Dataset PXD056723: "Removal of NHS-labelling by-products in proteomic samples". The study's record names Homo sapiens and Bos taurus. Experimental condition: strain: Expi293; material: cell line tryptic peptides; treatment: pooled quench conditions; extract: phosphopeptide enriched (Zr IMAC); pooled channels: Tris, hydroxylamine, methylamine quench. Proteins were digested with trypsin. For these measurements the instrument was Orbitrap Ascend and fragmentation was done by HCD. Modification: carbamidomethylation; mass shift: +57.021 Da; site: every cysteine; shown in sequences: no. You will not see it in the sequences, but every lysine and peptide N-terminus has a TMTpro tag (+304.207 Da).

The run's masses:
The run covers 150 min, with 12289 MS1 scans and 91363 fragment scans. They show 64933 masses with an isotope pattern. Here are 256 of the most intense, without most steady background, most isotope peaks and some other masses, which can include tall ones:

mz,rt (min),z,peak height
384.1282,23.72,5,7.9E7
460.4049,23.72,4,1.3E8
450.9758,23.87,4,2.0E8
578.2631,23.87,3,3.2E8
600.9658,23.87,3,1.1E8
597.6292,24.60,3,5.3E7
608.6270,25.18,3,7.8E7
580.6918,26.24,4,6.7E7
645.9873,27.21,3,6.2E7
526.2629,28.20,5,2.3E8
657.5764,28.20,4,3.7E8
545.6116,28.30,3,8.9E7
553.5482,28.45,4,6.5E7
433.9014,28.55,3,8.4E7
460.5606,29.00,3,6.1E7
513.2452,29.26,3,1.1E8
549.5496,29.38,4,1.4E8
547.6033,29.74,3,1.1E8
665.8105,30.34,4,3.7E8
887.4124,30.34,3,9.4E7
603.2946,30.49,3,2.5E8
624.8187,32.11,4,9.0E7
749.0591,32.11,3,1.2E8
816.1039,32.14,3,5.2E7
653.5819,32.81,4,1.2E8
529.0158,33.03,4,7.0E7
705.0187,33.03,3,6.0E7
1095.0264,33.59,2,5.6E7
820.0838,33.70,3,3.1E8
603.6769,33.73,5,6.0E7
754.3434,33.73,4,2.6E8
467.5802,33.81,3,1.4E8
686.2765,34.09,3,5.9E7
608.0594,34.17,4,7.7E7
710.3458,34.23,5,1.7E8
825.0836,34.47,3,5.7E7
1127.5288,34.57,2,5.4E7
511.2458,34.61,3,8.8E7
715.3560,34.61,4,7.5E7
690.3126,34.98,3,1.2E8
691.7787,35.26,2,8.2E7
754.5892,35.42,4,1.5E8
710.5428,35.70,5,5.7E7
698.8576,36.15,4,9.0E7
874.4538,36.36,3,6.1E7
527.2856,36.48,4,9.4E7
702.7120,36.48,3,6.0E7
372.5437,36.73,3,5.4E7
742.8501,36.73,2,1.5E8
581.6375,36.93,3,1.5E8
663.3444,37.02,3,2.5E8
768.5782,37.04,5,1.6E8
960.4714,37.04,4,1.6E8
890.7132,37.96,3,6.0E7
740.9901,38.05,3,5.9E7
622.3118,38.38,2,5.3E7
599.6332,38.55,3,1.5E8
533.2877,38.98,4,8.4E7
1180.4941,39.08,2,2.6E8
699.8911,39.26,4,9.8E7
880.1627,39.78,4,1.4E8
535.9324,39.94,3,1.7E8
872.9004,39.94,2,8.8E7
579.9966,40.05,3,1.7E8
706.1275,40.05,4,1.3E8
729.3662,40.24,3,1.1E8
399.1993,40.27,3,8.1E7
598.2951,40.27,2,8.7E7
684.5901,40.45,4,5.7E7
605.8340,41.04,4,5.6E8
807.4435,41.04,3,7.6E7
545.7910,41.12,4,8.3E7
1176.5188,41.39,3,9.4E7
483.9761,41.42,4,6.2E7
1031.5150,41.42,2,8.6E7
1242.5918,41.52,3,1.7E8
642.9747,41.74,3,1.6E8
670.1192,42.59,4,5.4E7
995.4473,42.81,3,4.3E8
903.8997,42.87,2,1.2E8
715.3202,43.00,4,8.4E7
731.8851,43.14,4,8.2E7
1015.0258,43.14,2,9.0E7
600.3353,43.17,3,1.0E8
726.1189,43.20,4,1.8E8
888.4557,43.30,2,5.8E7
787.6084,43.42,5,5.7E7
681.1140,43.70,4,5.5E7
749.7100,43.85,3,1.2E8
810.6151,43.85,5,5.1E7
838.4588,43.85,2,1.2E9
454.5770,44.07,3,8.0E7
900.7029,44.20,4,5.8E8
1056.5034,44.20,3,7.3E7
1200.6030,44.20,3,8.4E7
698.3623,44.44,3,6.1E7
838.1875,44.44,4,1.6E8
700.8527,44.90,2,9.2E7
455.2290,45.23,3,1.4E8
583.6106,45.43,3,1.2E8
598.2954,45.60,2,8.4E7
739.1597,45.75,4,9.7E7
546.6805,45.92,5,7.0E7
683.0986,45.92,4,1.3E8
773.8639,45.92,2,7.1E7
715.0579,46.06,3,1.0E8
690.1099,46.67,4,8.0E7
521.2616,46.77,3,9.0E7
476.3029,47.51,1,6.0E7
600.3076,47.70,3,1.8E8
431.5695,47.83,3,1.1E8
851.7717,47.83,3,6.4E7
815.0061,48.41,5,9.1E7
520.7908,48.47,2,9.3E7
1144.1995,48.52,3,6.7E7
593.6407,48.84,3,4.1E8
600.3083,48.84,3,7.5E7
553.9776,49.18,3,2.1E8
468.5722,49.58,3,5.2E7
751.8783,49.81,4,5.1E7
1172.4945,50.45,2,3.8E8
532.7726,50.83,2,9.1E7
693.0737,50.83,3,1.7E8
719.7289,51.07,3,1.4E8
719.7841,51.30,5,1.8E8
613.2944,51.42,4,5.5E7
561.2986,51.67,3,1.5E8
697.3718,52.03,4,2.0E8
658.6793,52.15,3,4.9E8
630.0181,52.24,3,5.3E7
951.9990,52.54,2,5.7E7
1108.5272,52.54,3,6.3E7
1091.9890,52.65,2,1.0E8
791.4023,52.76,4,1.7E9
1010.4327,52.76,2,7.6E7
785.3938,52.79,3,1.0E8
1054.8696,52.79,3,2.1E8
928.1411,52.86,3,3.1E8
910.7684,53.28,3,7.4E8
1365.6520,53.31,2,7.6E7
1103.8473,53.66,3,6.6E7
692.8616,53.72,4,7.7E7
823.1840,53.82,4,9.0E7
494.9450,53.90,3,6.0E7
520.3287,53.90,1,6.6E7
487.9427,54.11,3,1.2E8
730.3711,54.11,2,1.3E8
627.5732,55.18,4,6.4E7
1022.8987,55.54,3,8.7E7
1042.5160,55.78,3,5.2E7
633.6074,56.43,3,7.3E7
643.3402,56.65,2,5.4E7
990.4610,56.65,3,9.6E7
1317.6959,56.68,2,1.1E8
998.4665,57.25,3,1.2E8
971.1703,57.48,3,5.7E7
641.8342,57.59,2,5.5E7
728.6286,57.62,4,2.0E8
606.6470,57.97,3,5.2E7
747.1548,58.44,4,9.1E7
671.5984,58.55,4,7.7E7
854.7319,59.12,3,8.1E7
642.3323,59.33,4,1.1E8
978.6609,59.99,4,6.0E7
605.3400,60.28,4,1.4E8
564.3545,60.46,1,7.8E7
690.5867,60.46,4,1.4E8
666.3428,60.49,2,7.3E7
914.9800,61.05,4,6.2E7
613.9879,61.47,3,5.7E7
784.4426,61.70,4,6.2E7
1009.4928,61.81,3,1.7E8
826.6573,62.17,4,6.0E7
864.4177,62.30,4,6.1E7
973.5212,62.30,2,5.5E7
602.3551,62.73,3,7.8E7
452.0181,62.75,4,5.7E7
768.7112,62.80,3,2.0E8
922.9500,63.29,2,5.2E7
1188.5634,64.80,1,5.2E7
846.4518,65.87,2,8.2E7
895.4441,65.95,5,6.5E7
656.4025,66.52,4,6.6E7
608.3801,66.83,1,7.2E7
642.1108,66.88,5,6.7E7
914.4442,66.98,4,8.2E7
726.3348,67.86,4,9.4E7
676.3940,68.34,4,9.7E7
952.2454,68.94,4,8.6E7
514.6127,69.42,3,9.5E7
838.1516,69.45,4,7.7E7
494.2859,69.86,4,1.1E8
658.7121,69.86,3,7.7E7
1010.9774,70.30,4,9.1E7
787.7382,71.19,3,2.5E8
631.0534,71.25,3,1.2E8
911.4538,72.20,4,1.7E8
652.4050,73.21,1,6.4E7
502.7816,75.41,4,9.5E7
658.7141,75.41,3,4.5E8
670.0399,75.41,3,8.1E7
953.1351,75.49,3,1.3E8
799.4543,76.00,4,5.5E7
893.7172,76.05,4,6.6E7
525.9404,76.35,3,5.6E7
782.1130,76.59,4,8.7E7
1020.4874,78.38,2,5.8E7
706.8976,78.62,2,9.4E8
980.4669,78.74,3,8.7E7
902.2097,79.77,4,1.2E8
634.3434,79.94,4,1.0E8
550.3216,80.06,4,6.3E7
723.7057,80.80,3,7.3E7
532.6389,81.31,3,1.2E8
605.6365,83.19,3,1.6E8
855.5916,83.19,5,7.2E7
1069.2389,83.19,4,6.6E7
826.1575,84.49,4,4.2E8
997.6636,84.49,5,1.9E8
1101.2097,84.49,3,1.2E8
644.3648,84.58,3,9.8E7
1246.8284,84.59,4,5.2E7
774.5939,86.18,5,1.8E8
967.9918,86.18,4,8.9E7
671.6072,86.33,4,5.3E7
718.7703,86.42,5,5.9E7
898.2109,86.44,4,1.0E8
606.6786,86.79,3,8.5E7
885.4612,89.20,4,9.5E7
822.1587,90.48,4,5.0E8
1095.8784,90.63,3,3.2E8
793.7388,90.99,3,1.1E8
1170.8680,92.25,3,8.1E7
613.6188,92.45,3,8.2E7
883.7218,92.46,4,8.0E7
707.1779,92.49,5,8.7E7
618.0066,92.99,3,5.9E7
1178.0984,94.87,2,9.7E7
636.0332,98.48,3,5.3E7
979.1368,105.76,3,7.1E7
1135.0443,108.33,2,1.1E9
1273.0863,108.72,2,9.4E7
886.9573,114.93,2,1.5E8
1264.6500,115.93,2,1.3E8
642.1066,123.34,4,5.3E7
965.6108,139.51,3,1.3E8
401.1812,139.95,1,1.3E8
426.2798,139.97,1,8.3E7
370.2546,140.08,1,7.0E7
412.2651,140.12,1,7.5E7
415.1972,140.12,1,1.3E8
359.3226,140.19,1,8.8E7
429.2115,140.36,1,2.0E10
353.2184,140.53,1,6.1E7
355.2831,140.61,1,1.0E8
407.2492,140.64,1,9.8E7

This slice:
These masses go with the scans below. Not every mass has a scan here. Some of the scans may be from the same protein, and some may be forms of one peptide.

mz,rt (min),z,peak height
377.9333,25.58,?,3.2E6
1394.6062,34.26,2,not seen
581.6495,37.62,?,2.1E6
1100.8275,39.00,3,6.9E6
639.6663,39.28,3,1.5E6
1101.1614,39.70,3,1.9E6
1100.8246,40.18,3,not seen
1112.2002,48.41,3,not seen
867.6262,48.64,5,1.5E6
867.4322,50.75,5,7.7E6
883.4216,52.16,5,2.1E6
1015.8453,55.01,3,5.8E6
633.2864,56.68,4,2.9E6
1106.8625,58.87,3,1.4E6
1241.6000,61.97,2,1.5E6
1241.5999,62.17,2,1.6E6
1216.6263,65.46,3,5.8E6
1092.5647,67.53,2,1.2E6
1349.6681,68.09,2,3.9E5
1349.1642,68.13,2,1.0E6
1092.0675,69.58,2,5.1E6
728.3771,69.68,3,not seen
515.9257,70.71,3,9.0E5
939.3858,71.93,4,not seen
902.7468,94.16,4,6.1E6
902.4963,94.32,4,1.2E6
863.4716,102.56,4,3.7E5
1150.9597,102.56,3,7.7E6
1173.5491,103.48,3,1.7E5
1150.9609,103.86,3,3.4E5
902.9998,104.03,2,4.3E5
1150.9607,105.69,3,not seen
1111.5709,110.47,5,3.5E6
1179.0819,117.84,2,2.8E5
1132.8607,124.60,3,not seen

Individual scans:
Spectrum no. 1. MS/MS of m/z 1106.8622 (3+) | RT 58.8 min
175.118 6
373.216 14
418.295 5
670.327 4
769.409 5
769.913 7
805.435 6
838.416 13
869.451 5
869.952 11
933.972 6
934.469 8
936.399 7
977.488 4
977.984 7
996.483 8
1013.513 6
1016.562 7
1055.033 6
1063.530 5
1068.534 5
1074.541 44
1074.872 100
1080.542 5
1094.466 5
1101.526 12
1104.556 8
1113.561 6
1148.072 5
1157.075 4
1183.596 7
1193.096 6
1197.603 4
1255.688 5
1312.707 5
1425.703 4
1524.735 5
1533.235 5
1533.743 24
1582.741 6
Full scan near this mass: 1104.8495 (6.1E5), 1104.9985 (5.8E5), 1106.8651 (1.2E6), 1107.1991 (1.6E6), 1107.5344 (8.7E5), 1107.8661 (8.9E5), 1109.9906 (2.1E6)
Peaks accounted for: 175.118 = y1, 373.216 = y3, 936.399 = y8, 1094.466 = y10, 418.295 = b1, 1016.562 = b6, 1255.688 = b9, 1312.707 = b10, 769.409 = b12(2+), 869.451 = b14(2+), 933.972 = b15(2+), 977.488 = b16(2+), 1063.530 = b18(2+), 670.327 = y6-H3PO4, 838.416 = y8-H3PO4, 996.483 = y10-H3PO4, 1104.556 = b19-NH3(2+), 1148.072 = b20-NH3(2+), 769.913 = b12(2+) M+1, 934.469 = b15(2+) M+1, 977.984 = b16(2+) M+1
Rank 1: ISREPEPAAGPQAEESATVSAPAPMS(ph)PTR (0.99)
From: Sodium channel modifier 1 (SCNM1, Q9BWG6)

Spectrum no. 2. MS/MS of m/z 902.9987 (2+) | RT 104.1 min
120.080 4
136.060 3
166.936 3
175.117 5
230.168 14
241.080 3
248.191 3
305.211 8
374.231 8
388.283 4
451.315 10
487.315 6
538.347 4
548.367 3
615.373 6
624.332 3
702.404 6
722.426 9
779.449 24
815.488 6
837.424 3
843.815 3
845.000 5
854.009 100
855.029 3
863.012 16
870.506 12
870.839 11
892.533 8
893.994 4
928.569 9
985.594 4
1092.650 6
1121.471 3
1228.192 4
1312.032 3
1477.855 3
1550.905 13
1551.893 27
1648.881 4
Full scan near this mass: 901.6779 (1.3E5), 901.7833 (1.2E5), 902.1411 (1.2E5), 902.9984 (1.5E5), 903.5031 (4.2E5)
Peaks accounted for: 451.315 = y1, 538.347 = y2, 722.426 = y4, 779.449 = y5, 892.533 = y6, 1092.650 = y8, 487.315 = b2-H3PO4, 615.373 = b3-H3PO4, 702.404 = b4-H3PO4, 815.488 = b5-H3PO4, 928.569 = b6-H3PO4, 985.594 = b7-H3PO4, 854.009 = prec-H3PO4(2+), 893.994 = prec-H2O(2+), 305.211 = tag ion
Rank 1: S(ph)LQSLLGPSSK (0.99)
From: Isoform 3 of Coronin-7 (CORO7, P57737-3) (or a close relative)

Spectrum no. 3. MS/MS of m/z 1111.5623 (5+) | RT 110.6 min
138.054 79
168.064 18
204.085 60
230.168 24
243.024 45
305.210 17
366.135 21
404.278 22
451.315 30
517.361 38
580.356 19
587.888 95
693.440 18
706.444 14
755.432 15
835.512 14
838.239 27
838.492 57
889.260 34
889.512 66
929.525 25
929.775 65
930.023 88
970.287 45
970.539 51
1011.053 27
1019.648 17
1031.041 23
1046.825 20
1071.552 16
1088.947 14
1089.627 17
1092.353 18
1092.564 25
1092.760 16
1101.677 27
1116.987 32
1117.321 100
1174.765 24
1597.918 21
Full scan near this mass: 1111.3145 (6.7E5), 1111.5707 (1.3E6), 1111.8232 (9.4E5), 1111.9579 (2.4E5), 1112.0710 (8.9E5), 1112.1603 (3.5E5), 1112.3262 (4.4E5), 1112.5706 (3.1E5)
Peaks accounted for: 451.315 = y1, 1174.765 = y5, 587.888 = y5(2+), 755.432 = y8(2+), 404.278 = b1, 517.361 = b2, 1101.677 = b8, 706.444 = y8-H3PO4(2+), 305.210 = tag ion
Rank 1: VLPSISLSPGPQPPKS(ph)PGPHS(ph)EEEDEAEPSTVPGT(ph)PPPKK (0.10); or VLPSISLSPGPQPPKS(ph)PGPHSEEEDEAEPS(ph)TVPGT(ph)PPPKK (0.10); or VLPSIS(ph)LS(ph)PGPQPPKSPGPHSEEEDEAEPSTVPGT(ph)PPPKK (0.05); or VLPS(ph)ISLS(ph)PGPQPPKSPGPHSEEEDEAEPSTVPGT(ph)PPPKK (0.05)
Too few site-determining ions to place the modification firmly.
From: Cell cycle checkpoint control protein RAD9A (RAD9A, Q99638), if the peptide is right

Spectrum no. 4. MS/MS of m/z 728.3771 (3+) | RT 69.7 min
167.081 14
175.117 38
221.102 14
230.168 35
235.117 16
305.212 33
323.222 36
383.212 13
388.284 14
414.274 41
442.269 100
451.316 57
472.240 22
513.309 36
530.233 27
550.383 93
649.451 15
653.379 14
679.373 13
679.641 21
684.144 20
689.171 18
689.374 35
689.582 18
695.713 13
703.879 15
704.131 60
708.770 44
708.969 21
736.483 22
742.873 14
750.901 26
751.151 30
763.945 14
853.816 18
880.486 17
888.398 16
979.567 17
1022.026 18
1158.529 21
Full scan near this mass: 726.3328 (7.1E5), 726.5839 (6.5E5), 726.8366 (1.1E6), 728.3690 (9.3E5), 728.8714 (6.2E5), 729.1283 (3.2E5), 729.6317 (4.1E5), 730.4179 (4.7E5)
Peaks accounted for: 451.316 = y1, 550.383 = y2, 649.451 = y3, 736.483 = y4, 513.309 = y7(2+), 888.398 = b5, 1158.529 = b8, 305.212 = tag ion
Rank 1: SSS(ph)ELNGVSTTSVVK (0.50); or SS(ph)SELNGVSTTSVVK (0.30); or S(ph)SSELNGVSTTSVVK (0.10)
Too few site-determining ions to place the modification firmly.
From: Endophilin-A3 (SH3GL3, Q99963)

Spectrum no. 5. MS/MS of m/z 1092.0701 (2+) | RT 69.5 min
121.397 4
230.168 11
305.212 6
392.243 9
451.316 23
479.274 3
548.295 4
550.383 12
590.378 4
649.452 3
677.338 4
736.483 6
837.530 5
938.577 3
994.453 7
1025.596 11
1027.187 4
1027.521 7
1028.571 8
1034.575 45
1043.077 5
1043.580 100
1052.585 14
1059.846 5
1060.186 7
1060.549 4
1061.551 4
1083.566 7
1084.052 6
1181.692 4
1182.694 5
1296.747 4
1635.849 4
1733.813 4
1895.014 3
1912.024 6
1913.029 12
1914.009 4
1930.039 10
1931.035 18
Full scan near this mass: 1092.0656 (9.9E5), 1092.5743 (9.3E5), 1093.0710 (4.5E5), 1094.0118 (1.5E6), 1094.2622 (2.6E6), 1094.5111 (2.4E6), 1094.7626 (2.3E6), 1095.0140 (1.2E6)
Peaks accounted for: 451.316 = y1, 550.383 = y2, 649.452 = y3, 736.483 = y4, 837.530 = y5, 938.577 = y6, 1025.596 = y7, 1181.692 = y9, 392.243 = b1, 479.274 = b2, 548.295 = b3-H3PO4, 677.338 = b4-H3PO4, 1060.549 = b8-H3PO4, 1043.077 = prec-H3PO4(2+), 305.212 = tag ion, 1061.551 = b8-H3PO4 M+1, 1182.694 = y9 M+1
Rank 1: SSS(ph)ELNGVSTTSVVK (0.95)
From: Endophilin-A3 (SH3GL3, Q99963)

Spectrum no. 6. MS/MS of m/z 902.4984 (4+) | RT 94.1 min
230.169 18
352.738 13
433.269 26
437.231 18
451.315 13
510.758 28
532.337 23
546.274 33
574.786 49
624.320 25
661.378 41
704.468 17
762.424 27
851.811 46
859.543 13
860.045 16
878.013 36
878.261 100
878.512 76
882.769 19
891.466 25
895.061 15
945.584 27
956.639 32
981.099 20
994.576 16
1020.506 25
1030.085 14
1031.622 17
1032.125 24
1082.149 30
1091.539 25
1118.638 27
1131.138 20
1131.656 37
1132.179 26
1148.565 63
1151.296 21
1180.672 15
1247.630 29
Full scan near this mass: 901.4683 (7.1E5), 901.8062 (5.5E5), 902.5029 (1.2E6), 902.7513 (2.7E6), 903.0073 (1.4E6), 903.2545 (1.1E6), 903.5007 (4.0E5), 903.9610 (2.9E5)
Peaks accounted for: 704.468 = y3, 352.738 = y3(2+), 994.576 = y12(2+), 1030.085 = y13(2+), 1131.138 = y15(2+), 1180.672 = y16(2+), 433.269 = b1, 532.337 = b2, 661.378 = b3, 762.424 = b4, 891.466 = b5, 1020.506 = b6, 1091.539 = b7, 1148.565 = b8, 1247.630 = b9, 859.543 = y10-H3PO4(2+), 895.061 = y11-H3PO4(2+), 945.584 = y12-H3PO4(2+), 981.099 = y13-H3PO4(2+), 1031.622 = y14-H3PO4(2+), 1082.149 = y15-H3PO4(2+), 860.045 = y10-H3PO4(2+) M+1, 1032.125 = y14-H3PO4(2+) M+1
Rank 1: QVETEEAGVVTTATASVNLKVS(ph)PKR (0.80); or QVETEEAGVVTTATAS(ph)VNLKVSPKR (0.15)
Too few site-determining ions to place the modification firmly.
From: PC4 and SFRS1-interacting protein (PSIP1, O75475)

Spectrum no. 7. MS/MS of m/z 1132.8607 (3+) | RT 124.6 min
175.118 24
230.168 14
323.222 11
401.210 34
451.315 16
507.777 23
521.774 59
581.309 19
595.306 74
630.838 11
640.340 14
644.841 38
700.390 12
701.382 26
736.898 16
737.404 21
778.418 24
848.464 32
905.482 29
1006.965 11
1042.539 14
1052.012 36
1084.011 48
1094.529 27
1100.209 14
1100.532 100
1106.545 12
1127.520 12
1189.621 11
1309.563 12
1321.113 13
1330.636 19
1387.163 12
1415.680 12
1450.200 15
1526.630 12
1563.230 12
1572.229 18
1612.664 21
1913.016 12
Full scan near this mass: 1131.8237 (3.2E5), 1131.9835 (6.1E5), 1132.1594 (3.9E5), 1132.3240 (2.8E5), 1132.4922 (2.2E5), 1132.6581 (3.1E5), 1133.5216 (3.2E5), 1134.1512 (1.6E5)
Peaks accounted for: 175.118 = y1, 401.210 = y3, 848.464 = b5, 905.482 = b6, 1042.539 = b7, 521.774 = b7(2+), 595.306 = b8(2+), 644.841 = b9(2+), 701.382 = b10(2+), 736.898 = b11(2+), 640.340 = y6-H3PO4, 1309.563 = y12-H3PO4, 1612.664 = y15-H3PO4, 778.418 = b12-H2O(2+), 1321.113 = b22-H2O(2+), 1100.209 = prec-H3PO4(3+), 737.404 = b11(2+) M+1
Rank 1: DSLLDGHFVLATLSDTDSHSQDLGS(ph)PER (0.85)
From: Cell cycle checkpoint control protein RAD9A (RAD9A, Q99638)

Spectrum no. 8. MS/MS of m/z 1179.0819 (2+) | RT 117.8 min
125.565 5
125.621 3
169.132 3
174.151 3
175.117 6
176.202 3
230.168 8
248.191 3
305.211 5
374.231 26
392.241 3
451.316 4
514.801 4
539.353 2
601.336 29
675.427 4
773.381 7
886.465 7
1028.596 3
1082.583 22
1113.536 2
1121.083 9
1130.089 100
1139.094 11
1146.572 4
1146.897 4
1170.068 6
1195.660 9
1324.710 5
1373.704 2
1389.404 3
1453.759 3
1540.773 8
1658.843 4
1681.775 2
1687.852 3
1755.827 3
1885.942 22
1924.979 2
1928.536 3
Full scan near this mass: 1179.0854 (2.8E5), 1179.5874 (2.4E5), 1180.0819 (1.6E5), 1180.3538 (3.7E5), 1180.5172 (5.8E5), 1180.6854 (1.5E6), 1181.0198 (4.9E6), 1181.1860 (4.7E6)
Peaks accounted for: 175.117 = y1, 601.336 = y5, 773.381 = y7, 886.465 = y8, 1082.583 = y10, 1195.660 = y11, 1324.710 = y12, 1453.759 = y13, 1540.773 = y14, 1687.852 = y15, 1885.942 = y17, 1373.704 = b10-H3PO4, 1658.843 = b13-H3PO4, 1130.089 = prec-H3PO4(2+), 1170.068 = prec-H2O(2+), 305.211 = tag ion
Rank 1: S(ph)PTFSEELPVLGDGQQLR (0.98)
From: Spindle and centriole-associated protein 1 (SPICE1, Q8N0Z3)

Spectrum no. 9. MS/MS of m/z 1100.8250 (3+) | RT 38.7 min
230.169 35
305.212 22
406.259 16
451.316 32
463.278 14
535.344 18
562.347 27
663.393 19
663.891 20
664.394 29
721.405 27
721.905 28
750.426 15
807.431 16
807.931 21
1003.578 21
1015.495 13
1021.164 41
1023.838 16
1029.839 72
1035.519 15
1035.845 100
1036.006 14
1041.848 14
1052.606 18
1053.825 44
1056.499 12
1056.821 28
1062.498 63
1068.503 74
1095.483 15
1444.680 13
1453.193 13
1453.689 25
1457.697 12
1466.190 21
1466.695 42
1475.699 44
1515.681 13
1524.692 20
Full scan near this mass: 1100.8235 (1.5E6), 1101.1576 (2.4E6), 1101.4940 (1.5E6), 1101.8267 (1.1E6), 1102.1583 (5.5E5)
Peaks accounted for: 451.316 = y1, 535.344 = y4(2+), 663.891 = y6(2+), 721.405 = y7(2+), 807.431 = y9(2+), 406.259 = b1, 463.278 = b2, 562.347 = b3, 663.393 = b4, 750.426 = b5, 1035.519 = b8-H3PO4, 305.212 = tag ion, 664.394 = y6(2+) M+1, 721.905 = y7(2+) M+1, 807.931 = y9(2+) M+1
Rank 1: TGVTSTS(ph)DS(ph)EEEGDDQEGEKK (0.65); or TGVTST(ph)SDS(ph)EEEGDDQEGEKK (0.25); or TGVTS(ph)TSDS(ph)EEEGDDQEGEKK (0.05)
Too few site-determining ions to place the modification firmly.
From: PC4 and SFRS1-interacting protein (PSIP1, O75475)

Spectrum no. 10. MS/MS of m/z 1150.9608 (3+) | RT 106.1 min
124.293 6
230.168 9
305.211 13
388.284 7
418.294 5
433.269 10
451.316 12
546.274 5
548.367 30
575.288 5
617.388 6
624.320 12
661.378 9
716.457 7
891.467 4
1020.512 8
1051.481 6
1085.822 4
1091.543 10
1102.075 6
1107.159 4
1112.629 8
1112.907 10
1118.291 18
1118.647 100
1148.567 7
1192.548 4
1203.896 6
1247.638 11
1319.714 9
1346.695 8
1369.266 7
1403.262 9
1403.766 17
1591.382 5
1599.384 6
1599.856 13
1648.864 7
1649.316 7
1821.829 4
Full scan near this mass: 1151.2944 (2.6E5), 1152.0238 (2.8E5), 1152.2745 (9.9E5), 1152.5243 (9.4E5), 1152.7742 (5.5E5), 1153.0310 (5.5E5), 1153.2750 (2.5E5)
Peaks accounted for: 451.316 = y1, 548.367 = y2, 433.269 = b1, 661.378 = b3, 891.467 = b5, 1020.512 = b6, 1091.543 = b7, 1148.567 = b8, 1247.638 = b9, 1346.695 = b10, 617.388 = y3-H3PO4, 716.457 = y4-H3PO4, 1403.262 = b22-H3PO4(2+), 1118.291 = prec-H3PO4(3+), 305.211 = tag ion, 1403.766 = b22-H3PO4(2+) M+1
Rank 1: QVETEEAGVVTTATASVNLKVS(ph)PK (0.98)
From: PC4 and SFRS1-interacting protein (PSIP1, O75475)

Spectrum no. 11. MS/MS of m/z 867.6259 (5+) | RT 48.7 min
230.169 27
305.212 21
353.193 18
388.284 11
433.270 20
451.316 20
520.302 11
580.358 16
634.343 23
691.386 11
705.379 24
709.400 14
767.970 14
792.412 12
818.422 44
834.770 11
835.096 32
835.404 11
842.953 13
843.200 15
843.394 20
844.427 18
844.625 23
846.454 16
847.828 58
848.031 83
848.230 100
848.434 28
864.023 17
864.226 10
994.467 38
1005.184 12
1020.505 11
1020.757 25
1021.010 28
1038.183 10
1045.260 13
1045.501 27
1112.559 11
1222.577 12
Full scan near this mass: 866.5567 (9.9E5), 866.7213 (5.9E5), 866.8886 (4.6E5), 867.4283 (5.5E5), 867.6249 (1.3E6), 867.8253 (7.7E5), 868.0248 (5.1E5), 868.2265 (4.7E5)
Peaks accounted for: 451.316 = y1, 580.358 = y2, 709.400 = y3, 846.454 = y4, 433.270 = b1, 520.302 = b2, 634.343 = b3, 705.379 = b4, 792.412 = b5, 994.467 = b7, 1222.577 = b9, 691.386 = y3-H2O, 1045.501 = y6-NH3, 1112.559 = b15-H2O(2+), 847.828 = prec-H3PO4(5+), 864.023 = prec-NH3(5+), 305.212 = tag ion, 848.031 = prec-H3PO4(5+) M+1, 848.230 = prec-H3PO4(5+) M+2, 848.434 = prec-H3PO4(5+) M+3, 864.226 = prec-NH3(5+) M+1
Rank 1: QSNASSDVEVEEKETS(ph)VSKEDTDHEEK at M+1 (0.30); or QSNASSDVEVEEKETSVS(ph)KEDTDHEEK at M+1 (0.25); or QSNASSDVEVEEKET(ph)SVSKEDTDHEEK at M+1 (0.20); or QSNASSDVEVEEKETSVSKEDT(ph)DHEEK at M+1 (0.15)
Too few site-determining ions to place the modification firmly.
From: PC4 and SFRS1-interacting protein (PSIP1, O75475)

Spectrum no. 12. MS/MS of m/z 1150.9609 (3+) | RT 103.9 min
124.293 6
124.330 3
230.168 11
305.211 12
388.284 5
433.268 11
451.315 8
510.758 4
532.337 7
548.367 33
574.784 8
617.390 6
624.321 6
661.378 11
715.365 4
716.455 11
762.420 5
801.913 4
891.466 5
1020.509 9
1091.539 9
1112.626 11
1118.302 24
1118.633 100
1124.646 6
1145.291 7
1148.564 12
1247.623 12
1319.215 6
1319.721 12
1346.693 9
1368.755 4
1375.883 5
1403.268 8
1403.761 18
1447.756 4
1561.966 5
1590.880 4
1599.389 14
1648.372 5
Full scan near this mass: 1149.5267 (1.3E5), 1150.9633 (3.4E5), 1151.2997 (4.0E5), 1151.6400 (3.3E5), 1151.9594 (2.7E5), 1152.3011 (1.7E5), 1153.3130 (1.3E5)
The same precursor as scan 10, but 2 min earlier. Shared peaks include that scan's b5, b6, b7, b8, b9, b10, y1 and y2.
Peaks accounted for: 451.315 = y1, 548.367 = y2, 715.365 = y3, 433.268 = b1, 532.337 = b2, 661.378 = b3, 762.420 = b4, 891.466 = b5, 1020.509 = b6, 1091.539 = b7, 1148.564 = b8, 1247.623 = b9, 1346.693 = b10, 1447.756 = b11, 1319.215 = b20(2+), 1368.755 = b21(2+), 617.390 = y3-H3PO4, 716.455 = y4-H3PO4, 1375.883 = y7-H3PO4, 1561.966 = y9-H3PO4, 1403.268 = b22-H3PO4(2+), 1118.302 = prec-H3PO4(3+), 1145.291 = prec-NH3(3+), 305.211 = tag ion, 1319.721 = b20(2+) M+1, 1403.761 = b22-H3PO4(2+) M+1
Rank 1: QVETEEAGVVTTATASVNLKVS(ph)PK (0.99)
From: PC4 and SFRS1-interacting protein (PSIP1, O75475)

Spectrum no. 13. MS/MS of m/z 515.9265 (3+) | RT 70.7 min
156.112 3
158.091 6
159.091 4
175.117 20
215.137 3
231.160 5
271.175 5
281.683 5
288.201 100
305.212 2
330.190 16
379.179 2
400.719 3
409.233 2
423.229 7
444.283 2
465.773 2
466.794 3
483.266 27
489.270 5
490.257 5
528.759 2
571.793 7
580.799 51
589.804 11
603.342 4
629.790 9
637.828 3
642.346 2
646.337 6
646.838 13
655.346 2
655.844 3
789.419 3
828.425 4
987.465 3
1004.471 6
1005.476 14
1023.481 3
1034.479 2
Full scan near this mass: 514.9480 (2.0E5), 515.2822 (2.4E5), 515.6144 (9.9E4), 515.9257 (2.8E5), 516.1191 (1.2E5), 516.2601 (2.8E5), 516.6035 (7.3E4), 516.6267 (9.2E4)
Peaks accounted for: 175.117 = y1, 288.201 = y2, 490.257 = y4, 603.342 = y5, 789.419 = y6, 231.160 = b1(2+), 379.179 = b3(2+), 528.759 = b5(2+), 629.790 = b7(2+), 158.091 = y1-NH3, 271.175 = y2-NH3, 330.190 = b3-H3PO4(2+), 423.229 = b4-H3PO4(2+), 580.799 = b7-H3PO4(2+), 483.266 = prec-H3PO4(3+), 159.091 = imm W, 305.212 = tag ion
Rank 1: RES(ph)WISDIR (0.99)
From: Isoform 3 of Coronin-7 (CORO7, P57737-3) (or a close relative)

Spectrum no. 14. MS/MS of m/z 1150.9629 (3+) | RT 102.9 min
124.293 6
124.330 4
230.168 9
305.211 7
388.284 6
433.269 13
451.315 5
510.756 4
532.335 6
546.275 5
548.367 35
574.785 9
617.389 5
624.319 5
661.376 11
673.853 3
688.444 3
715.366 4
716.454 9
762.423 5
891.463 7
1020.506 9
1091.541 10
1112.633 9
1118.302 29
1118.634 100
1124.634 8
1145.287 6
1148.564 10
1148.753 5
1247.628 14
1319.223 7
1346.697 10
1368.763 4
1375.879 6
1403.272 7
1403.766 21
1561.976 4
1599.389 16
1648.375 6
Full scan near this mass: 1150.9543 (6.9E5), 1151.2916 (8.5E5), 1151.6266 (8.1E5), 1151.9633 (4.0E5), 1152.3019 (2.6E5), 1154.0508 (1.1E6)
The same precursor as scan 12. Recurring here: that scan's b8, b9, b10, b20(2+), b21(2+), y1, y2 and y3.
Peaks accounted for: 451.315 = y1, 548.367 = y2, 715.366 = y3, 433.269 = b1, 532.335 = b2, 661.376 = b3, 762.423 = b4, 891.463 = b5, 1020.506 = b6, 1091.541 = b7, 1148.564 = b8, 1247.628 = b9, 1346.697 = b10, 1319.223 = b20(2+), 1368.763 = b21(2+), 617.389 = y3-H3PO4, 716.454 = y4-H3PO4, 1148.753 = y5-H3PO4, 1375.879 = y7-H3PO4, 688.444 = y7-H3PO4(2+), 1561.976 = y9-H3PO4, 1403.272 = b22-H3PO4(2+), 1118.302 = prec-H3PO4(3+), 1145.287 = prec-NH3(3+), 305.211 = tag ion, 1118.634 = prec-H3PO4(3+) M+1
Rank 1: QVETEEAGVVTTATASVNLKVS(ph)PK (0.99)
From: PC4 and SFRS1-interacting protein (PSIP1, O75475)

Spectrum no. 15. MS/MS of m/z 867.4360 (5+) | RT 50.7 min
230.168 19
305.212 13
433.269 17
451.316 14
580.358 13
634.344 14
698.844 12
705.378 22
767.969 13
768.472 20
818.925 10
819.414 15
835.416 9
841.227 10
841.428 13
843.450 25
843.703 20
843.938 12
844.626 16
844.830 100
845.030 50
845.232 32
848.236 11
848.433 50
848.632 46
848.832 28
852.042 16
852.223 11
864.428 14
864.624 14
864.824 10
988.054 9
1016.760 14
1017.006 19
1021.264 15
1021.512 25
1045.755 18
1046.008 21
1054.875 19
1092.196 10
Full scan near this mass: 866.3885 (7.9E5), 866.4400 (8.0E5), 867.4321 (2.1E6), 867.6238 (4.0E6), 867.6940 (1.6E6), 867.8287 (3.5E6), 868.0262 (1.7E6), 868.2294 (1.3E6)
Peaks accounted for: 451.316 = y1, 580.358 = y2, 433.269 = b1, 634.344 = b3, 705.378 = b4, 305.212 = tag ion
Rank 1: QSNASS(ph)DVEVEEKETSVSKEDTDHEEK (0.20); or QSNAS(ph)SDVEVEEKETSVSKEDTDHEEK (0.20); or QSNASSDVEVEEKETS(ph)VSKEDTDHEEK (0.05); or QSNASSDVEVEEKETSVS(ph)KEDTDHEEK (0.05)
Too few site-determining ions to place the modification firmly.
From: PC4 and SFRS1-interacting protein (PSIP1, O75475), if the peptide is right

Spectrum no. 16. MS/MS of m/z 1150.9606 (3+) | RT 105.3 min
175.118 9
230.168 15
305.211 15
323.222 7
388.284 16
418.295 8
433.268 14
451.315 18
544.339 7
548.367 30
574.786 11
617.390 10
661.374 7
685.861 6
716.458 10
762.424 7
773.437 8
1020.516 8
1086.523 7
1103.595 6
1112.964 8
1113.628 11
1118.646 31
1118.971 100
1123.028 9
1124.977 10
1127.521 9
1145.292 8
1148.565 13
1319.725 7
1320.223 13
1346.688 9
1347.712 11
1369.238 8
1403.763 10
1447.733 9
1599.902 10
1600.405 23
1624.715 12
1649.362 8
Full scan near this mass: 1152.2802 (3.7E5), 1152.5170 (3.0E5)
The same precursor as scan 10. Shared peaks include that scan's b1, b3, b6, b8, b10, y1 and y2.
Peaks accounted for: 451.315 = y1, 548.367 = y2, 433.268 = b1, 661.374 = b3, 762.424 = b4, 1020.516 = b6, 1148.565 = b8, 1346.688 = b10, 1447.733 = b11, 617.390 = y3-H3PO4, 716.458 = y4-H3PO4, 1145.292 = prec-NH3(3+), 305.211 = tag ion
Rank 1: QVETEEAGVVTTATASVNLKVS(ph)PK (0.90)
From: PC4 and SFRS1-interacting protein (PSIP1, O75475)

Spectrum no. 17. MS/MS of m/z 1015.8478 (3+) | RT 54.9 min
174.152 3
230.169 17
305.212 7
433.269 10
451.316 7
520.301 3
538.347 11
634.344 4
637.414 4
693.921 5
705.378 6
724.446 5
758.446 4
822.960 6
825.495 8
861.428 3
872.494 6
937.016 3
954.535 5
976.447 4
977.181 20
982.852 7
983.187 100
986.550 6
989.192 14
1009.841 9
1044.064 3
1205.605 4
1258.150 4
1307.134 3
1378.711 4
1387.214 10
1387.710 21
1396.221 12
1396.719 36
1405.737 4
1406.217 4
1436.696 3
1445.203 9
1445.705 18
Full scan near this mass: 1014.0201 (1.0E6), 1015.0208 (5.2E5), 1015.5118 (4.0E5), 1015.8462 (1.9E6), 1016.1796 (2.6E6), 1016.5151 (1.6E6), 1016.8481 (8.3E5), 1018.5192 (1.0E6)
Peaks accounted for: 451.316 = y1, 538.347 = y2, 637.414 = y3, 724.446 = y4, 825.495 = y5, 954.535 = y6, 693.921 = y7(2+), 758.446 = y8(2+), 822.960 = y9(2+), 872.494 = y10(2+), 937.016 = y11(2+), 986.550 = y12(2+), 1044.064 = y13(2+), 1307.134 = y18(2+), 433.269 = b1, 520.301 = b2, 634.344 = b3, 705.378 = b4, 1258.150 = y18-H3PO4(2+), 861.428 = b6-H3PO4, 1205.605 = b17-H3PO4(2+), 983.187 = prec-H3PO4(3+), 1009.841 = prec-H2O(3+), 305.212 = tag ion
Rank 1: QSNASS(ph)DVEVEEKETSVSK (0.60); or QSNAS(ph)SDVEVEEKETSVSK (0.40)
Too few site-determining ions to place the modification firmly.
From: PC4 and SFRS1-interacting protein (PSIP1, O75475)

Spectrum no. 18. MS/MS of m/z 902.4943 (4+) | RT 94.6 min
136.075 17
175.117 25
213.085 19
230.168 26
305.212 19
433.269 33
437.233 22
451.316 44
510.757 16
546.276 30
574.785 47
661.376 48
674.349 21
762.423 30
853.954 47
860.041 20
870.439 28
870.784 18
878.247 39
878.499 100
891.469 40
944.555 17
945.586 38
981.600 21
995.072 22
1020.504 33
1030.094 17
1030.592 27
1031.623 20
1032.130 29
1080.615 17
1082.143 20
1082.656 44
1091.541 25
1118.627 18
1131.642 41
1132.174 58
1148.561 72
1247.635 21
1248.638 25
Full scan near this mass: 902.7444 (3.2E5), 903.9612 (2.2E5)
Compared with scan 14, the neutral mass is about 156.08 Da heavier. The peaks in common include that scan's b1, b3, b4, b5, b6, b7, b8 and b9.
Peaks accounted for: 175.117 = y1, 1030.094 = y13(2+), 1080.615 = y14(2+), 433.269 = b1, 661.376 = b3, 762.423 = b4, 891.469 = b5, 1020.504 = b6, 1091.541 = b7, 1148.561 = b8, 1247.635 = b9, 945.586 = y12-H3PO4(2+), 1031.623 = y14-H3PO4(2+), 1082.143 = y15-H3PO4(2+), 305.212 = tag ion, 1030.592 = y13(2+) M+1, 1032.130 = y14-H3PO4(2+) M+1, 1248.638 = b9 M+1
Rank 1: QVETEEAGVVTTATASVNLKVS(ph)PKR (0.75); or QVETEEAGVVTTATAS(ph)VNLKVSPKR (0.15); or QVETEEAGVVTTAT(ph)ASVNLKVSPKR (0.05)
Too few site-determining ions to place the modification firmly.
From: PC4 and SFRS1-interacting protein (PSIP1, O75475)

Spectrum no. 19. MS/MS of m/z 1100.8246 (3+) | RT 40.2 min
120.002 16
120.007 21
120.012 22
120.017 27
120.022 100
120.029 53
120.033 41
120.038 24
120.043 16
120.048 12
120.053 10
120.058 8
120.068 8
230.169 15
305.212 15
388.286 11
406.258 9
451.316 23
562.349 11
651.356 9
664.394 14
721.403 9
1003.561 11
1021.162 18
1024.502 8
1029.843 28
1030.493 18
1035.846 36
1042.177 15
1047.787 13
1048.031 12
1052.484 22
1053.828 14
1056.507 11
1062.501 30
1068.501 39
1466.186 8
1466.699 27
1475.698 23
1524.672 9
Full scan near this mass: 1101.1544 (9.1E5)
Peaks accounted for: 451.316 = y1, 721.403 = y7(2+), 406.258 = b1, 562.349 = b3, 305.212 = tag ion
Rank 1: TGVTS(ph)TSDS(ph)EEEGDDQEGEKK (0.10); or TGVTS(ph)TS(ph)DSEEEGDDQEGEKK (0.10); or TGVT(ph)S(ph)TSDSEEEGDDQEGEKK (0.10); or TGVT(ph)STS(ph)DSEEEGDDQEGEKK (0.10)
Too few site-determining ions to place the modification firmly.
From: PC4 and SFRS1-interacting protein (PSIP1, O75475), if the peptide is right

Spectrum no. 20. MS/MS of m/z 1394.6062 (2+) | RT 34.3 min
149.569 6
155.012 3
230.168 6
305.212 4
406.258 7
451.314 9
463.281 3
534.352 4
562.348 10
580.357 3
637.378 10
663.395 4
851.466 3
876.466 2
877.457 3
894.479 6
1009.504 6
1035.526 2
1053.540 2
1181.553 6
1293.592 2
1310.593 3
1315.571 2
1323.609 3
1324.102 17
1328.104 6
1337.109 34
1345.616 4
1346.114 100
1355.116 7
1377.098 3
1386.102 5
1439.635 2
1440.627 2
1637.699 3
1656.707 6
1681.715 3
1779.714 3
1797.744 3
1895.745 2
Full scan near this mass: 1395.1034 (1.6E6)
Peaks accounted for: 451.314 = y1, 580.357 = y2, 637.378 = y3, 894.479 = y5, 1009.504 = y6, 1181.553 = y8, 1310.593 = y9, 1439.635 = y10, 406.258 = b1, 463.281 = b2, 562.348 = b3, 663.395 = b4, 851.466 = b6, 1053.540 = b8, 1779.714 = b14, 876.466 = y5-H2O, 877.457 = y5-NH3, 1637.699 = y12-H3PO4, 1035.526 = b8-H2O, 1681.715 = b14-H3PO4, 534.352 = a3, 1345.616 = prec-H3PO4(2+), 1386.102 = prec-NH3(2+), 305.212 = tag ion, 1440.627 = y10 M+1
Rank 1: TGVTSTSDS(ph)EEEGDDQEGEK (0.90); or TGVTSTS(ph)DSEEEGDDQEGEK (0.05)
Too few site-determining ions to place the modification firmly.
From: PC4 and SFRS1-interacting protein (PSIP1, O75475)

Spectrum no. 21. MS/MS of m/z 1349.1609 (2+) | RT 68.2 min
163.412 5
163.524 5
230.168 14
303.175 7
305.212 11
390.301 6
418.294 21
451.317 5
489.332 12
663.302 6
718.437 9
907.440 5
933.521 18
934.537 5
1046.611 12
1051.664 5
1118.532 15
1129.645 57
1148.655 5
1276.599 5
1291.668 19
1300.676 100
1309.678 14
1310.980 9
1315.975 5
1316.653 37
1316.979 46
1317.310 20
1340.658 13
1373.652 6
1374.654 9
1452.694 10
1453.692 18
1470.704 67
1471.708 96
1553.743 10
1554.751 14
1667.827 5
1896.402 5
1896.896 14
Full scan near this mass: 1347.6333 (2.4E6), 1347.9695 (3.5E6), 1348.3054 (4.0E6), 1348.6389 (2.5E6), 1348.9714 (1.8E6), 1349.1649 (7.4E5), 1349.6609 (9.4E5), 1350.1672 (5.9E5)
Peaks accounted for: 303.175 = y2, 663.302 = y6, 1118.532 = y11, 1276.599 = y13, 1373.652 = y14, 1470.704 = y15, 418.294 = b1, 489.332 = b2, 718.437 = b4, 933.521 = b6, 1046.611 = b7, 1452.694 = y15-H2O, 1453.692 = y15-NH3, 1553.743 = y16-H3PO4, 1129.645 = b8-H3PO4, 390.301 = a1, 1340.658 = prec-NH3(2+), 305.212 = tag ion, 1374.654 = y14 M+1, 1471.708 = y15 M+1, 1554.751 = y16-H3PO4 M+1
Rank 1: IATQSQIT(ph)PPGTPSSALSSGEQR (0.99)
From: Spindle and centriole-associated protein 1 (SPICE1, Q8N0Z3)

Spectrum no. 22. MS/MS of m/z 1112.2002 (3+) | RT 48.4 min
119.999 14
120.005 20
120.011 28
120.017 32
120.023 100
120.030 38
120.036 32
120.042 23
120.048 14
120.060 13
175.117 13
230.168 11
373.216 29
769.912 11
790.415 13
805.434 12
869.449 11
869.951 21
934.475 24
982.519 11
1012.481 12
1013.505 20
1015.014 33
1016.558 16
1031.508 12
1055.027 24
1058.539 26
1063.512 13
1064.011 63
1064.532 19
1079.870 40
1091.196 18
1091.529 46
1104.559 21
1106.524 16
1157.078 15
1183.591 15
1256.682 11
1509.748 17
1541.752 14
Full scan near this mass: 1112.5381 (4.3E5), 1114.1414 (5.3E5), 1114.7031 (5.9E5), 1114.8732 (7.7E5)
Against scan 1, this peptide measures about 16.01 Da heavier. The peaks in common include that scan's b6, b14(2+), y1 and y3.
Peaks accounted for: 175.117 = y1, 373.216 = y3, 1016.558 = b6, 869.449 = b14(2+), 1012.481 = y10-H3PO4, 1055.027 = b18-NH3(2+), 1104.559 = b19-NH3(2+), 1183.591 = b21-NH3(2+), 1106.524 = prec-NH3(3+), 869.951 = b14(2+) M+1
Rank 1: ISREPEPAAGPQAEESATVSAPAPM(ox)S(ph)PTR (0.55)
From: Sodium channel modifier 1 (SCNM1, Q9BWG6), if the peptide is right

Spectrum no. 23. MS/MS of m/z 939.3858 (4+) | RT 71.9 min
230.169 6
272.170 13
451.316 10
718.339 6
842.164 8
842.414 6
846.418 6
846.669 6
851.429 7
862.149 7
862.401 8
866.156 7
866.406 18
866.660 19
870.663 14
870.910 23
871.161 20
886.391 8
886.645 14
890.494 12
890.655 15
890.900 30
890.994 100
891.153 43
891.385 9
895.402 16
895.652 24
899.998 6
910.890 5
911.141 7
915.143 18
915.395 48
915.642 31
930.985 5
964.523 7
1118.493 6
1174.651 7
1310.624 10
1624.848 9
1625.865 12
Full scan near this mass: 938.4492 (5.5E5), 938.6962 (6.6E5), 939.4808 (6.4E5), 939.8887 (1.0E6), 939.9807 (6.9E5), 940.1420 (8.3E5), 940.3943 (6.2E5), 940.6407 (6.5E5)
Peaks accounted for: none made
Rank 1: unidentified

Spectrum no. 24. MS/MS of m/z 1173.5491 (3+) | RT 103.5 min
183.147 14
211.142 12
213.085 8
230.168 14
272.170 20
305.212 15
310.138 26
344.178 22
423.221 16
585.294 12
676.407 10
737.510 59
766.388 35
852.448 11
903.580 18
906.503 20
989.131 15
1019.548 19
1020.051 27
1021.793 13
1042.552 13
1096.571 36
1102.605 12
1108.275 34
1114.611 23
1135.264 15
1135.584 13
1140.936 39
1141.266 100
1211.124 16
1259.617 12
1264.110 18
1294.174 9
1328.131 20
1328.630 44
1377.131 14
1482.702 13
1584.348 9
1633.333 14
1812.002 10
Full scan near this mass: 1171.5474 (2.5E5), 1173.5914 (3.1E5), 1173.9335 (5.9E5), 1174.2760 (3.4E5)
Peaks accounted for: 344.178 = y3, 766.388 = y7, 1042.552 = b12(2+), 1377.131 = b17(2+), 1328.131 = b17-H3PO4(2+), 1482.702 = b20-H3PO4(2+), 305.212 = tag ion, 1328.630 = b17-H3PO4(2+) M+1
Rank 1: GRWVKDENVEFDS(ph)DEEEPPDLPLD (0.60)
From: Sodium channel modifier 1 (SCNM1, Q9BWG6), if the peptide is right

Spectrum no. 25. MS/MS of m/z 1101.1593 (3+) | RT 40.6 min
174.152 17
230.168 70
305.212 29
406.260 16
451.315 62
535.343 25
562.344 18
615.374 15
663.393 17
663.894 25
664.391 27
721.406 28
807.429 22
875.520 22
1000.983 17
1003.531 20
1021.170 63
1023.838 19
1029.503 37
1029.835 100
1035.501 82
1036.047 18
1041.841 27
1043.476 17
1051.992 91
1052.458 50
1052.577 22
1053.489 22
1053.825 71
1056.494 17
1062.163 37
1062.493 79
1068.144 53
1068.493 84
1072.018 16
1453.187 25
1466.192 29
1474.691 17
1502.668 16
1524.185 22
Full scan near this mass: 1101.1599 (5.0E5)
Peaks accounted for: 451.315 = y1, 535.343 = y4(2+), 663.894 = y6(2+), 721.406 = y7(2+), 807.429 = y9(2+), 1000.983 = y12(2+), 406.260 = b1, 562.344 = b3, 663.393 = b4, 1035.501 = y13-H3PO4(2+), 305.212 = tag ion, 664.391 = y6(2+) M+1
Rank 1: TGVTS(ph)TSDS(ph)EEEGDDQEGEKK at M+1 (0.55); or TGVTST(ph)SDS(ph)EEEGDDQEGEKK at M+1 (0.10); or TGVTS(ph)TS(ph)DSEEEGDDQEGEKK at M+1 (0.10); or TGVTSTS(ph)DS(ph)EEEGDDQEGEKK at M+1 (0.10)
Too few site-determining ions to place the modification firmly.
From: PC4 and SFRS1-interacting protein (PSIP1, O75475)

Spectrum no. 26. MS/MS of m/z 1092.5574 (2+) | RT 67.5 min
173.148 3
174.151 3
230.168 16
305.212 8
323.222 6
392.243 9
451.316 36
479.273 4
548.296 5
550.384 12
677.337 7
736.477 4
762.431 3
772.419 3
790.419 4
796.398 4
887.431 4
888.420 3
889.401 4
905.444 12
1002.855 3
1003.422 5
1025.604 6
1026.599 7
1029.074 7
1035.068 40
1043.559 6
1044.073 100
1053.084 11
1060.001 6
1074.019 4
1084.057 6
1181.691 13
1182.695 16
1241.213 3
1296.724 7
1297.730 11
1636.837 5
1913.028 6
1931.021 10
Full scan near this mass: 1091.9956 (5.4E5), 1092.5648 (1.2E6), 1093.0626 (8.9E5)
Compared with scan 5, this peptide measures about 0.97 Da heavier. The peaks in common include scan 5's b1, b2, y1, y2, y4, y7 and y9.
Peaks accounted for: 451.316 = y1, 550.384 = y2, 736.477 = y4, 1025.604 = y7, 1181.691 = y9, 1296.724 = y10, 392.243 = b1, 479.273 = b2, 1003.422 = b6, 888.420 = y14-NH3(2+), 548.296 = b3-H3PO4, 677.337 = b4-H3PO4, 790.419 = b5-H3PO4, 905.444 = b6-H3PO4, 1043.559 = prec-H3PO4(2+), 1084.057 = prec-NH3(2+), 305.212 = tag ion, 1026.599 = y7 M+1, 1182.695 = y9 M+1
Rank 1: SSS(ph)ELN(deam)GVSTTSVVK (0.90)
From: Endophilin-A3 (SH3GL3, Q99963)

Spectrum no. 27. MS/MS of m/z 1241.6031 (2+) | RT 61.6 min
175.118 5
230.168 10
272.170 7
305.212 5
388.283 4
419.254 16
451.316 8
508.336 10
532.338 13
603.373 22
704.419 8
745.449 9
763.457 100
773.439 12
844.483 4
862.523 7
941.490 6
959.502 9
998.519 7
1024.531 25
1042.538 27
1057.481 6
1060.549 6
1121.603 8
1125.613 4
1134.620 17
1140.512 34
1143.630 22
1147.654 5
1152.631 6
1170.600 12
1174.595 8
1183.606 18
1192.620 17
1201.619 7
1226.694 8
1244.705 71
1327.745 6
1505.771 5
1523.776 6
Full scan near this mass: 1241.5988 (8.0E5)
Peaks accounted for: 451.316 = y1, 508.336 = y2, 763.457 = y5, 862.523 = y6, 1147.654 = y9, 1244.705 = y10, 419.254 = b1, 532.338 = b2, 603.373 = b3, 704.419 = b4, 1057.481 = b7, 745.449 = y5-H2O, 1226.694 = y10-H2O, 1327.745 = y11-H3PO4, 773.439 = b5-H3PO4, 844.483 = b6-H3PO4, 959.502 = b7-H3PO4, 1140.512 = b8-H3PO4, 1192.620 = prec-H3PO4(2+), 305.212 = tag ion
Rank 1: NLATS(ph)ADT(ph)PPSTVPGTGK (0.95)
From: Serine/threonine-protein kinase SMG1 (SMG1, Q96Q15)

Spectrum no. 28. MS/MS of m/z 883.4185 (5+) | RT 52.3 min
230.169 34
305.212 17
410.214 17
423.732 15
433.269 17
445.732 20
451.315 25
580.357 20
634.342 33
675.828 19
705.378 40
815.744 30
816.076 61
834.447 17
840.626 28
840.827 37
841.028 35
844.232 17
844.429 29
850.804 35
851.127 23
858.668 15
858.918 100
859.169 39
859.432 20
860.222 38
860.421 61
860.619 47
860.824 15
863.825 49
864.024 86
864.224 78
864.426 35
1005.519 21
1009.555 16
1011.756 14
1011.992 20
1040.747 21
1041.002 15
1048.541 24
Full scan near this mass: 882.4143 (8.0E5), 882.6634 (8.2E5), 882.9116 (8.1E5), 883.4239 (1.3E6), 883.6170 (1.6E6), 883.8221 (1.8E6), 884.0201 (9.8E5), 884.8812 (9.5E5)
Peaks accounted for: 451.315 = y1, 580.357 = y2, 423.732 = y4(2+), 433.269 = b1, 634.342 = b3, 705.378 = b4, 863.825 = prec-H3PO4(5+), 305.212 = tag ion, 864.024 = prec-H3PO4(5+) M+1, 864.224 = prec-H3PO4(5+) M+2, 864.426 = prec-H3PO4(5+) M+3
Rank 1: QSNAS(ph)S(ph)DVEVEEKETSVSKEDTDHEEK (0.20); or QSNASS(ph)DVEVEEKETS(ph)VSKEDTDHEEK (0.05); or QSNASS(ph)DVEVEEKETSVS(ph)KEDTDHEEK (0.05); or QSNAS(ph)SDVEVEEKETS(ph)VSKEDTDHEEK (0.05)
Too few site-determining ions to place the modification firmly.
From: PC4 and SFRS1-interacting protein (PSIP1, O75475), if the peptide is right

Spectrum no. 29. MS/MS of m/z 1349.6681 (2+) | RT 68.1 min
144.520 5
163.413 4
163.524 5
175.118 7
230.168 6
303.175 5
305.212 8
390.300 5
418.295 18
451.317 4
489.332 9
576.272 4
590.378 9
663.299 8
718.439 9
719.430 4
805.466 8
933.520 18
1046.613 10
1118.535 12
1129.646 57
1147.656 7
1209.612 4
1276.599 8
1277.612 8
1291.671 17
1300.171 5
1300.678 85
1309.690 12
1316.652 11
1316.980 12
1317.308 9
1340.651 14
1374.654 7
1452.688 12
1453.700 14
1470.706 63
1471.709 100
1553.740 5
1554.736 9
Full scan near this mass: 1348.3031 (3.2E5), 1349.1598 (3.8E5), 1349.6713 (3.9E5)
Peaks accounted for: 175.118 = y1, 303.175 = y2, 576.272 = y5, 663.299 = y6, 1118.535 = y11, 1276.599 = y13, 1470.706 = y15, 418.295 = b1, 489.332 = b2, 590.378 = b3, 718.439 = b4, 805.466 = b5, 933.520 = b6, 1046.613 = b7, 1452.688 = y15-H2O, 1553.740 = y16-H3PO4, 1129.646 = b8-H3PO4, 1209.612 = b8-H2O, 390.300 = a1, 1300.171 = prec-H3PO4(2+), 1340.651 = prec-NH3(2+), 305.212 = tag ion, 1277.612 = y13 M+1, 1300.678 = prec-H3PO4(2+) M+1, 1453.700 = y15-H2O M+1, 1471.709 = y15 M+1, 1554.736 = y16-H3PO4 M+1
Rank 1: IATQSQIT(ph)PPGTPSSALSSGEQR at M+1 (0.95)
From: Spindle and centriole-associated protein 1 (SPICE1, Q8N0Z3)

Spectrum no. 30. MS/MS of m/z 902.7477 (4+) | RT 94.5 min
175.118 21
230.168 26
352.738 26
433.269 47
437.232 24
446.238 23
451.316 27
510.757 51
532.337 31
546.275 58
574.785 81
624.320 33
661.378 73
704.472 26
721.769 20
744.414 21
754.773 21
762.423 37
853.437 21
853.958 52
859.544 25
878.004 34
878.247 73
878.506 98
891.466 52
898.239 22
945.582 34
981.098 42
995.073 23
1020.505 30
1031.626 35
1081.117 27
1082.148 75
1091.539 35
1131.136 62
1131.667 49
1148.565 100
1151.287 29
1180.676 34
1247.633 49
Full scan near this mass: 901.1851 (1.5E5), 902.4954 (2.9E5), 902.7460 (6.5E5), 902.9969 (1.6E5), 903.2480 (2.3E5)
Peaks accounted for: 175.118 = y1, 704.472 = y3, 352.738 = y3(2+), 1131.136 = y15(2+), 1180.676 = y16(2+), 433.269 = b1, 532.337 = b2, 661.378 = b3, 762.423 = b4, 891.466 = b5, 1020.505 = b6, 1091.539 = b7, 1148.565 = b8, 1247.633 = b9, 859.544 = y10-H3PO4(2+), 945.582 = y12-H3PO4(2+), 981.098 = y13-H3PO4(2+), 1031.626 = y14-H3PO4(2+), 1082.148 = y15-H3PO4(2+), 744.414 = b4-H2O, 878.004 = prec-H3PO4(4+), 898.239 = prec-NH3(4+), 878.247 = prec-H3PO4(4+) M+1, 878.506 = prec-H3PO4(4+) M+2
Rank 1: QVETEEAGVVTTATASVNLKVS(ph)PKR at M+1 (0.75); or QVETEEAGVVTTATAS(ph)VNLKVSPKR at M+1 (0.20)
Too few site-determining ions to place the modification firmly.
From: PC4 and SFRS1-interacting protein (PSIP1, O75475)

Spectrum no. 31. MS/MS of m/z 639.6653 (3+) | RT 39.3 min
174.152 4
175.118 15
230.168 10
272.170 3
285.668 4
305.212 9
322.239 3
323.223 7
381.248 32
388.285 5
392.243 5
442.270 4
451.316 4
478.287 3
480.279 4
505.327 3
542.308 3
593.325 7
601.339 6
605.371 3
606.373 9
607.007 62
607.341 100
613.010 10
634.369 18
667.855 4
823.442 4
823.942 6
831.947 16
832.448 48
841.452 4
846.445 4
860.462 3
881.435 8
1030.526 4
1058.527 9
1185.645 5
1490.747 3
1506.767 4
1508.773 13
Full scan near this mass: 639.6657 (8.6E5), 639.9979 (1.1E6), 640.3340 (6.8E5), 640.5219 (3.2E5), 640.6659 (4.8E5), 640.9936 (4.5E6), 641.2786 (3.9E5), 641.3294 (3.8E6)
Peaks accounted for: 175.118 = y1, 381.248 = y4(2+), 392.243 = b1, 505.327 = b2, 634.369 = b3, 860.462 = b5, 480.279 = y6-H3PO4(2+), 1185.645 = y8-H3PO4, 593.325 = y8-H3PO4(2+), 1058.527 = b7-H3PO4, 606.373 = a3, 607.007 = prec-H3PO4(3+), 305.212 = tag ion, 607.341 = prec-H3PO4(3+) M+1
Rank 1: SLEPEES(ph)PGKR (0.99)
From: PHD finger protein 20 (PHF20, Q9BVI0)

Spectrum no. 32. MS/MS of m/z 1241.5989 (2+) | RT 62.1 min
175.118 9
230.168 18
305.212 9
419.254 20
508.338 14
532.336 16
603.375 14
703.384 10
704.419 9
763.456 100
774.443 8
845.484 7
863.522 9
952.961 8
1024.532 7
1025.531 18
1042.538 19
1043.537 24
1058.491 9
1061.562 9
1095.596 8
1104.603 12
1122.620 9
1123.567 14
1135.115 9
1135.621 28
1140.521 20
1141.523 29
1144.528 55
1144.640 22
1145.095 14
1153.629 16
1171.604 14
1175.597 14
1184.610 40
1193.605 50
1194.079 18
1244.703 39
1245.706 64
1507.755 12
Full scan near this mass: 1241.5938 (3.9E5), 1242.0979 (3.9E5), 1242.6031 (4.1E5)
The same precursor as scan 27 and at about the same time. Recurring here: that scan's b1, b2, b3, b4, y2, y5 and y10.
Peaks accounted for: 508.338 = y2, 763.456 = y5, 1244.703 = y10, 419.254 = b1, 532.336 = b2, 603.375 = b3, 704.419 = b4, 1140.521 = b8-H3PO4, 305.212 = tag ion
Rank 1: NLATS(ph)ADT(ph)PPSTVPGTGK (0.85)
From: Serine/threonine-protein kinase SMG1 (SMG1, Q96Q15)

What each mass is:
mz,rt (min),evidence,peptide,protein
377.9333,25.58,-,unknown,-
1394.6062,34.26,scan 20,TGVTSTSDS(ph)EEEGDDQEGEK (site uncertain),PSIP1
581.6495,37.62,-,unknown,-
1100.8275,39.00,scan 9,TGVTSTS(ph)DS(ph)EEEGDDQEGEKK (site uncertain),PSIP1
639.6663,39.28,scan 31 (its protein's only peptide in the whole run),SLEPEES(ph)PGKR,PHF20 (rests on one peptide)
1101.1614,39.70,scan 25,TGVTS(ph)TSDS(ph)EEEGDDQEGEKK at M+1 (site uncertain),PSIP1
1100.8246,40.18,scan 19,TGVTS(ph)TSDS(ph)EEEGDDQEGEKK (only a guess),"PSIP1, if the peptide is right"
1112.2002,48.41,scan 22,ISREPEPAAGPQAEESATVSAPAPM(ox)S(ph)PTR (uncertain),"SCNM1, if the peptide is right"
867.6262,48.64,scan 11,QSNASSDVEVEEKETS(ph)VSKEDTDHEEK at M+1 (site uncertain),PSIP1
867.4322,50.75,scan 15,QSNASS(ph)DVEVEEKETSVSKEDTDHEEK (only a guess),"PSIP1, if the peptide is right"
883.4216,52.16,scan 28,QSNAS(ph)S(ph)DVEVEEKETSVSKEDTDHEEK (only a guess),"PSIP1, if the peptide is right"
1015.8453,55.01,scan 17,QSNASS(ph)DVEVEEKETSVSK (site uncertain),PSIP1
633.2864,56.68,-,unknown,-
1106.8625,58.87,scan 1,ISREPEPAAGPQAEESATVSAPAPMS(ph)PTR,SCNM1
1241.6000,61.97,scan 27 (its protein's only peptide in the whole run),NLATS(ph)ADT(ph)PPSTVPGTGK,SMG1 (rests on one peptide)
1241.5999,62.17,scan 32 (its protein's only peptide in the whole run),NLATS(ph)ADT(ph)PPSTVPGTGK,SMG1 (rests on one peptide)
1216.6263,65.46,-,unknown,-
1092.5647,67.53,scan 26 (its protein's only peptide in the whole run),SSS(ph)ELN(deam)GVSTTSVVK,SH3GL3 (rests on one peptide)
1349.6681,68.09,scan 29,IATQSQIT(ph)PPGTPSSALSSGEQR at M+1,SPICE1
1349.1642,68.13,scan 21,IATQSQIT(ph)PPGTPSSALSSGEQR,SPICE1
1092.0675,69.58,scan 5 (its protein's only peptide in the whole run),SSS(ph)ELNGVSTTSVVK,SH3GL3 (rests on one peptide)
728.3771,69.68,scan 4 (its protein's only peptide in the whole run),SSS(ph)ELNGVSTTSVVK (site uncertain),SH3GL3 (rests on one peptide)
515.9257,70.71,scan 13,RES(ph)WISDIR,CORO7 (or a close relative)
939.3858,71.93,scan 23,unknown,-
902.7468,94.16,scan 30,QVETEEAGVVTTATASVNLKVS(ph)PKR at M+1 (site uncertain),PSIP1
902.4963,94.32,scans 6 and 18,QVETEEAGVVTTATASVNLKVS(ph)PKR (site uncertain),PSIP1
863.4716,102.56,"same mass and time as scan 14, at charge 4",QVETEEAGVVTTATASVNLKVS(ph)PK,PSIP1
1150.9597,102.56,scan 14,QVETEEAGVVTTATASVNLKVS(ph)PK,PSIP1
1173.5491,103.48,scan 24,GRWVKDENVEFDS(ph)DEEEPPDLPLD (uncertain),"SCNM1, if the peptide is right"
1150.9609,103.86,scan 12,QVETEEAGVVTTATASVNLKVS(ph)PK,PSIP1
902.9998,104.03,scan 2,S(ph)LQSLLGPSSK,CORO7 (or a close relative)
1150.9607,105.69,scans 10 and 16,QVETEEAGVVTTATASVNLKVS(ph)PK,PSIP1
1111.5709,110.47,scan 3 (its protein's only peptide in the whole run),VLPSISLSPGPQPPKS(ph)PGPHS(ph)EEEDEAEPSTVPGT(ph)PPPKK (only a guess),"RAD9A, if the peptide is right (rests on one peptide)"
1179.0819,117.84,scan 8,S(ph)PTFSEELPVLGDGQQLR,SPICE1
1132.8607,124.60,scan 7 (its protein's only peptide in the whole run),DSLLDGHFVLATLSDTDSHSQDLGS(ph)PER,RAD9A (rests on one peptide)

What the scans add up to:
- Scans 2 and 13: 2 peptides of Isoform 3 of Coronin-7 (CORO7, P57737-3). These scans cover residues 19-27 and 462-472 of its 1048 residues. Each could also come from a close relative.
- Scans 6, 9, 10, 11, 12, 14, 16, 17, 18, 20, 25 and 30: 6 peptides of PC4 and SFRS1-interacting protein (PSIP1, O75475). These scans cover residues 101-127, 156-180 and 267-287 of its 530 residues. Scans 15, 19 and 28 may belong here too.
- Scans 8, 21 and 29: 2 peptides of Spindle and centriole-associated protein 1 (SPICE1, Q8N0Z3). These scans cover residues 228-250 and 640-657 of its 855 residues.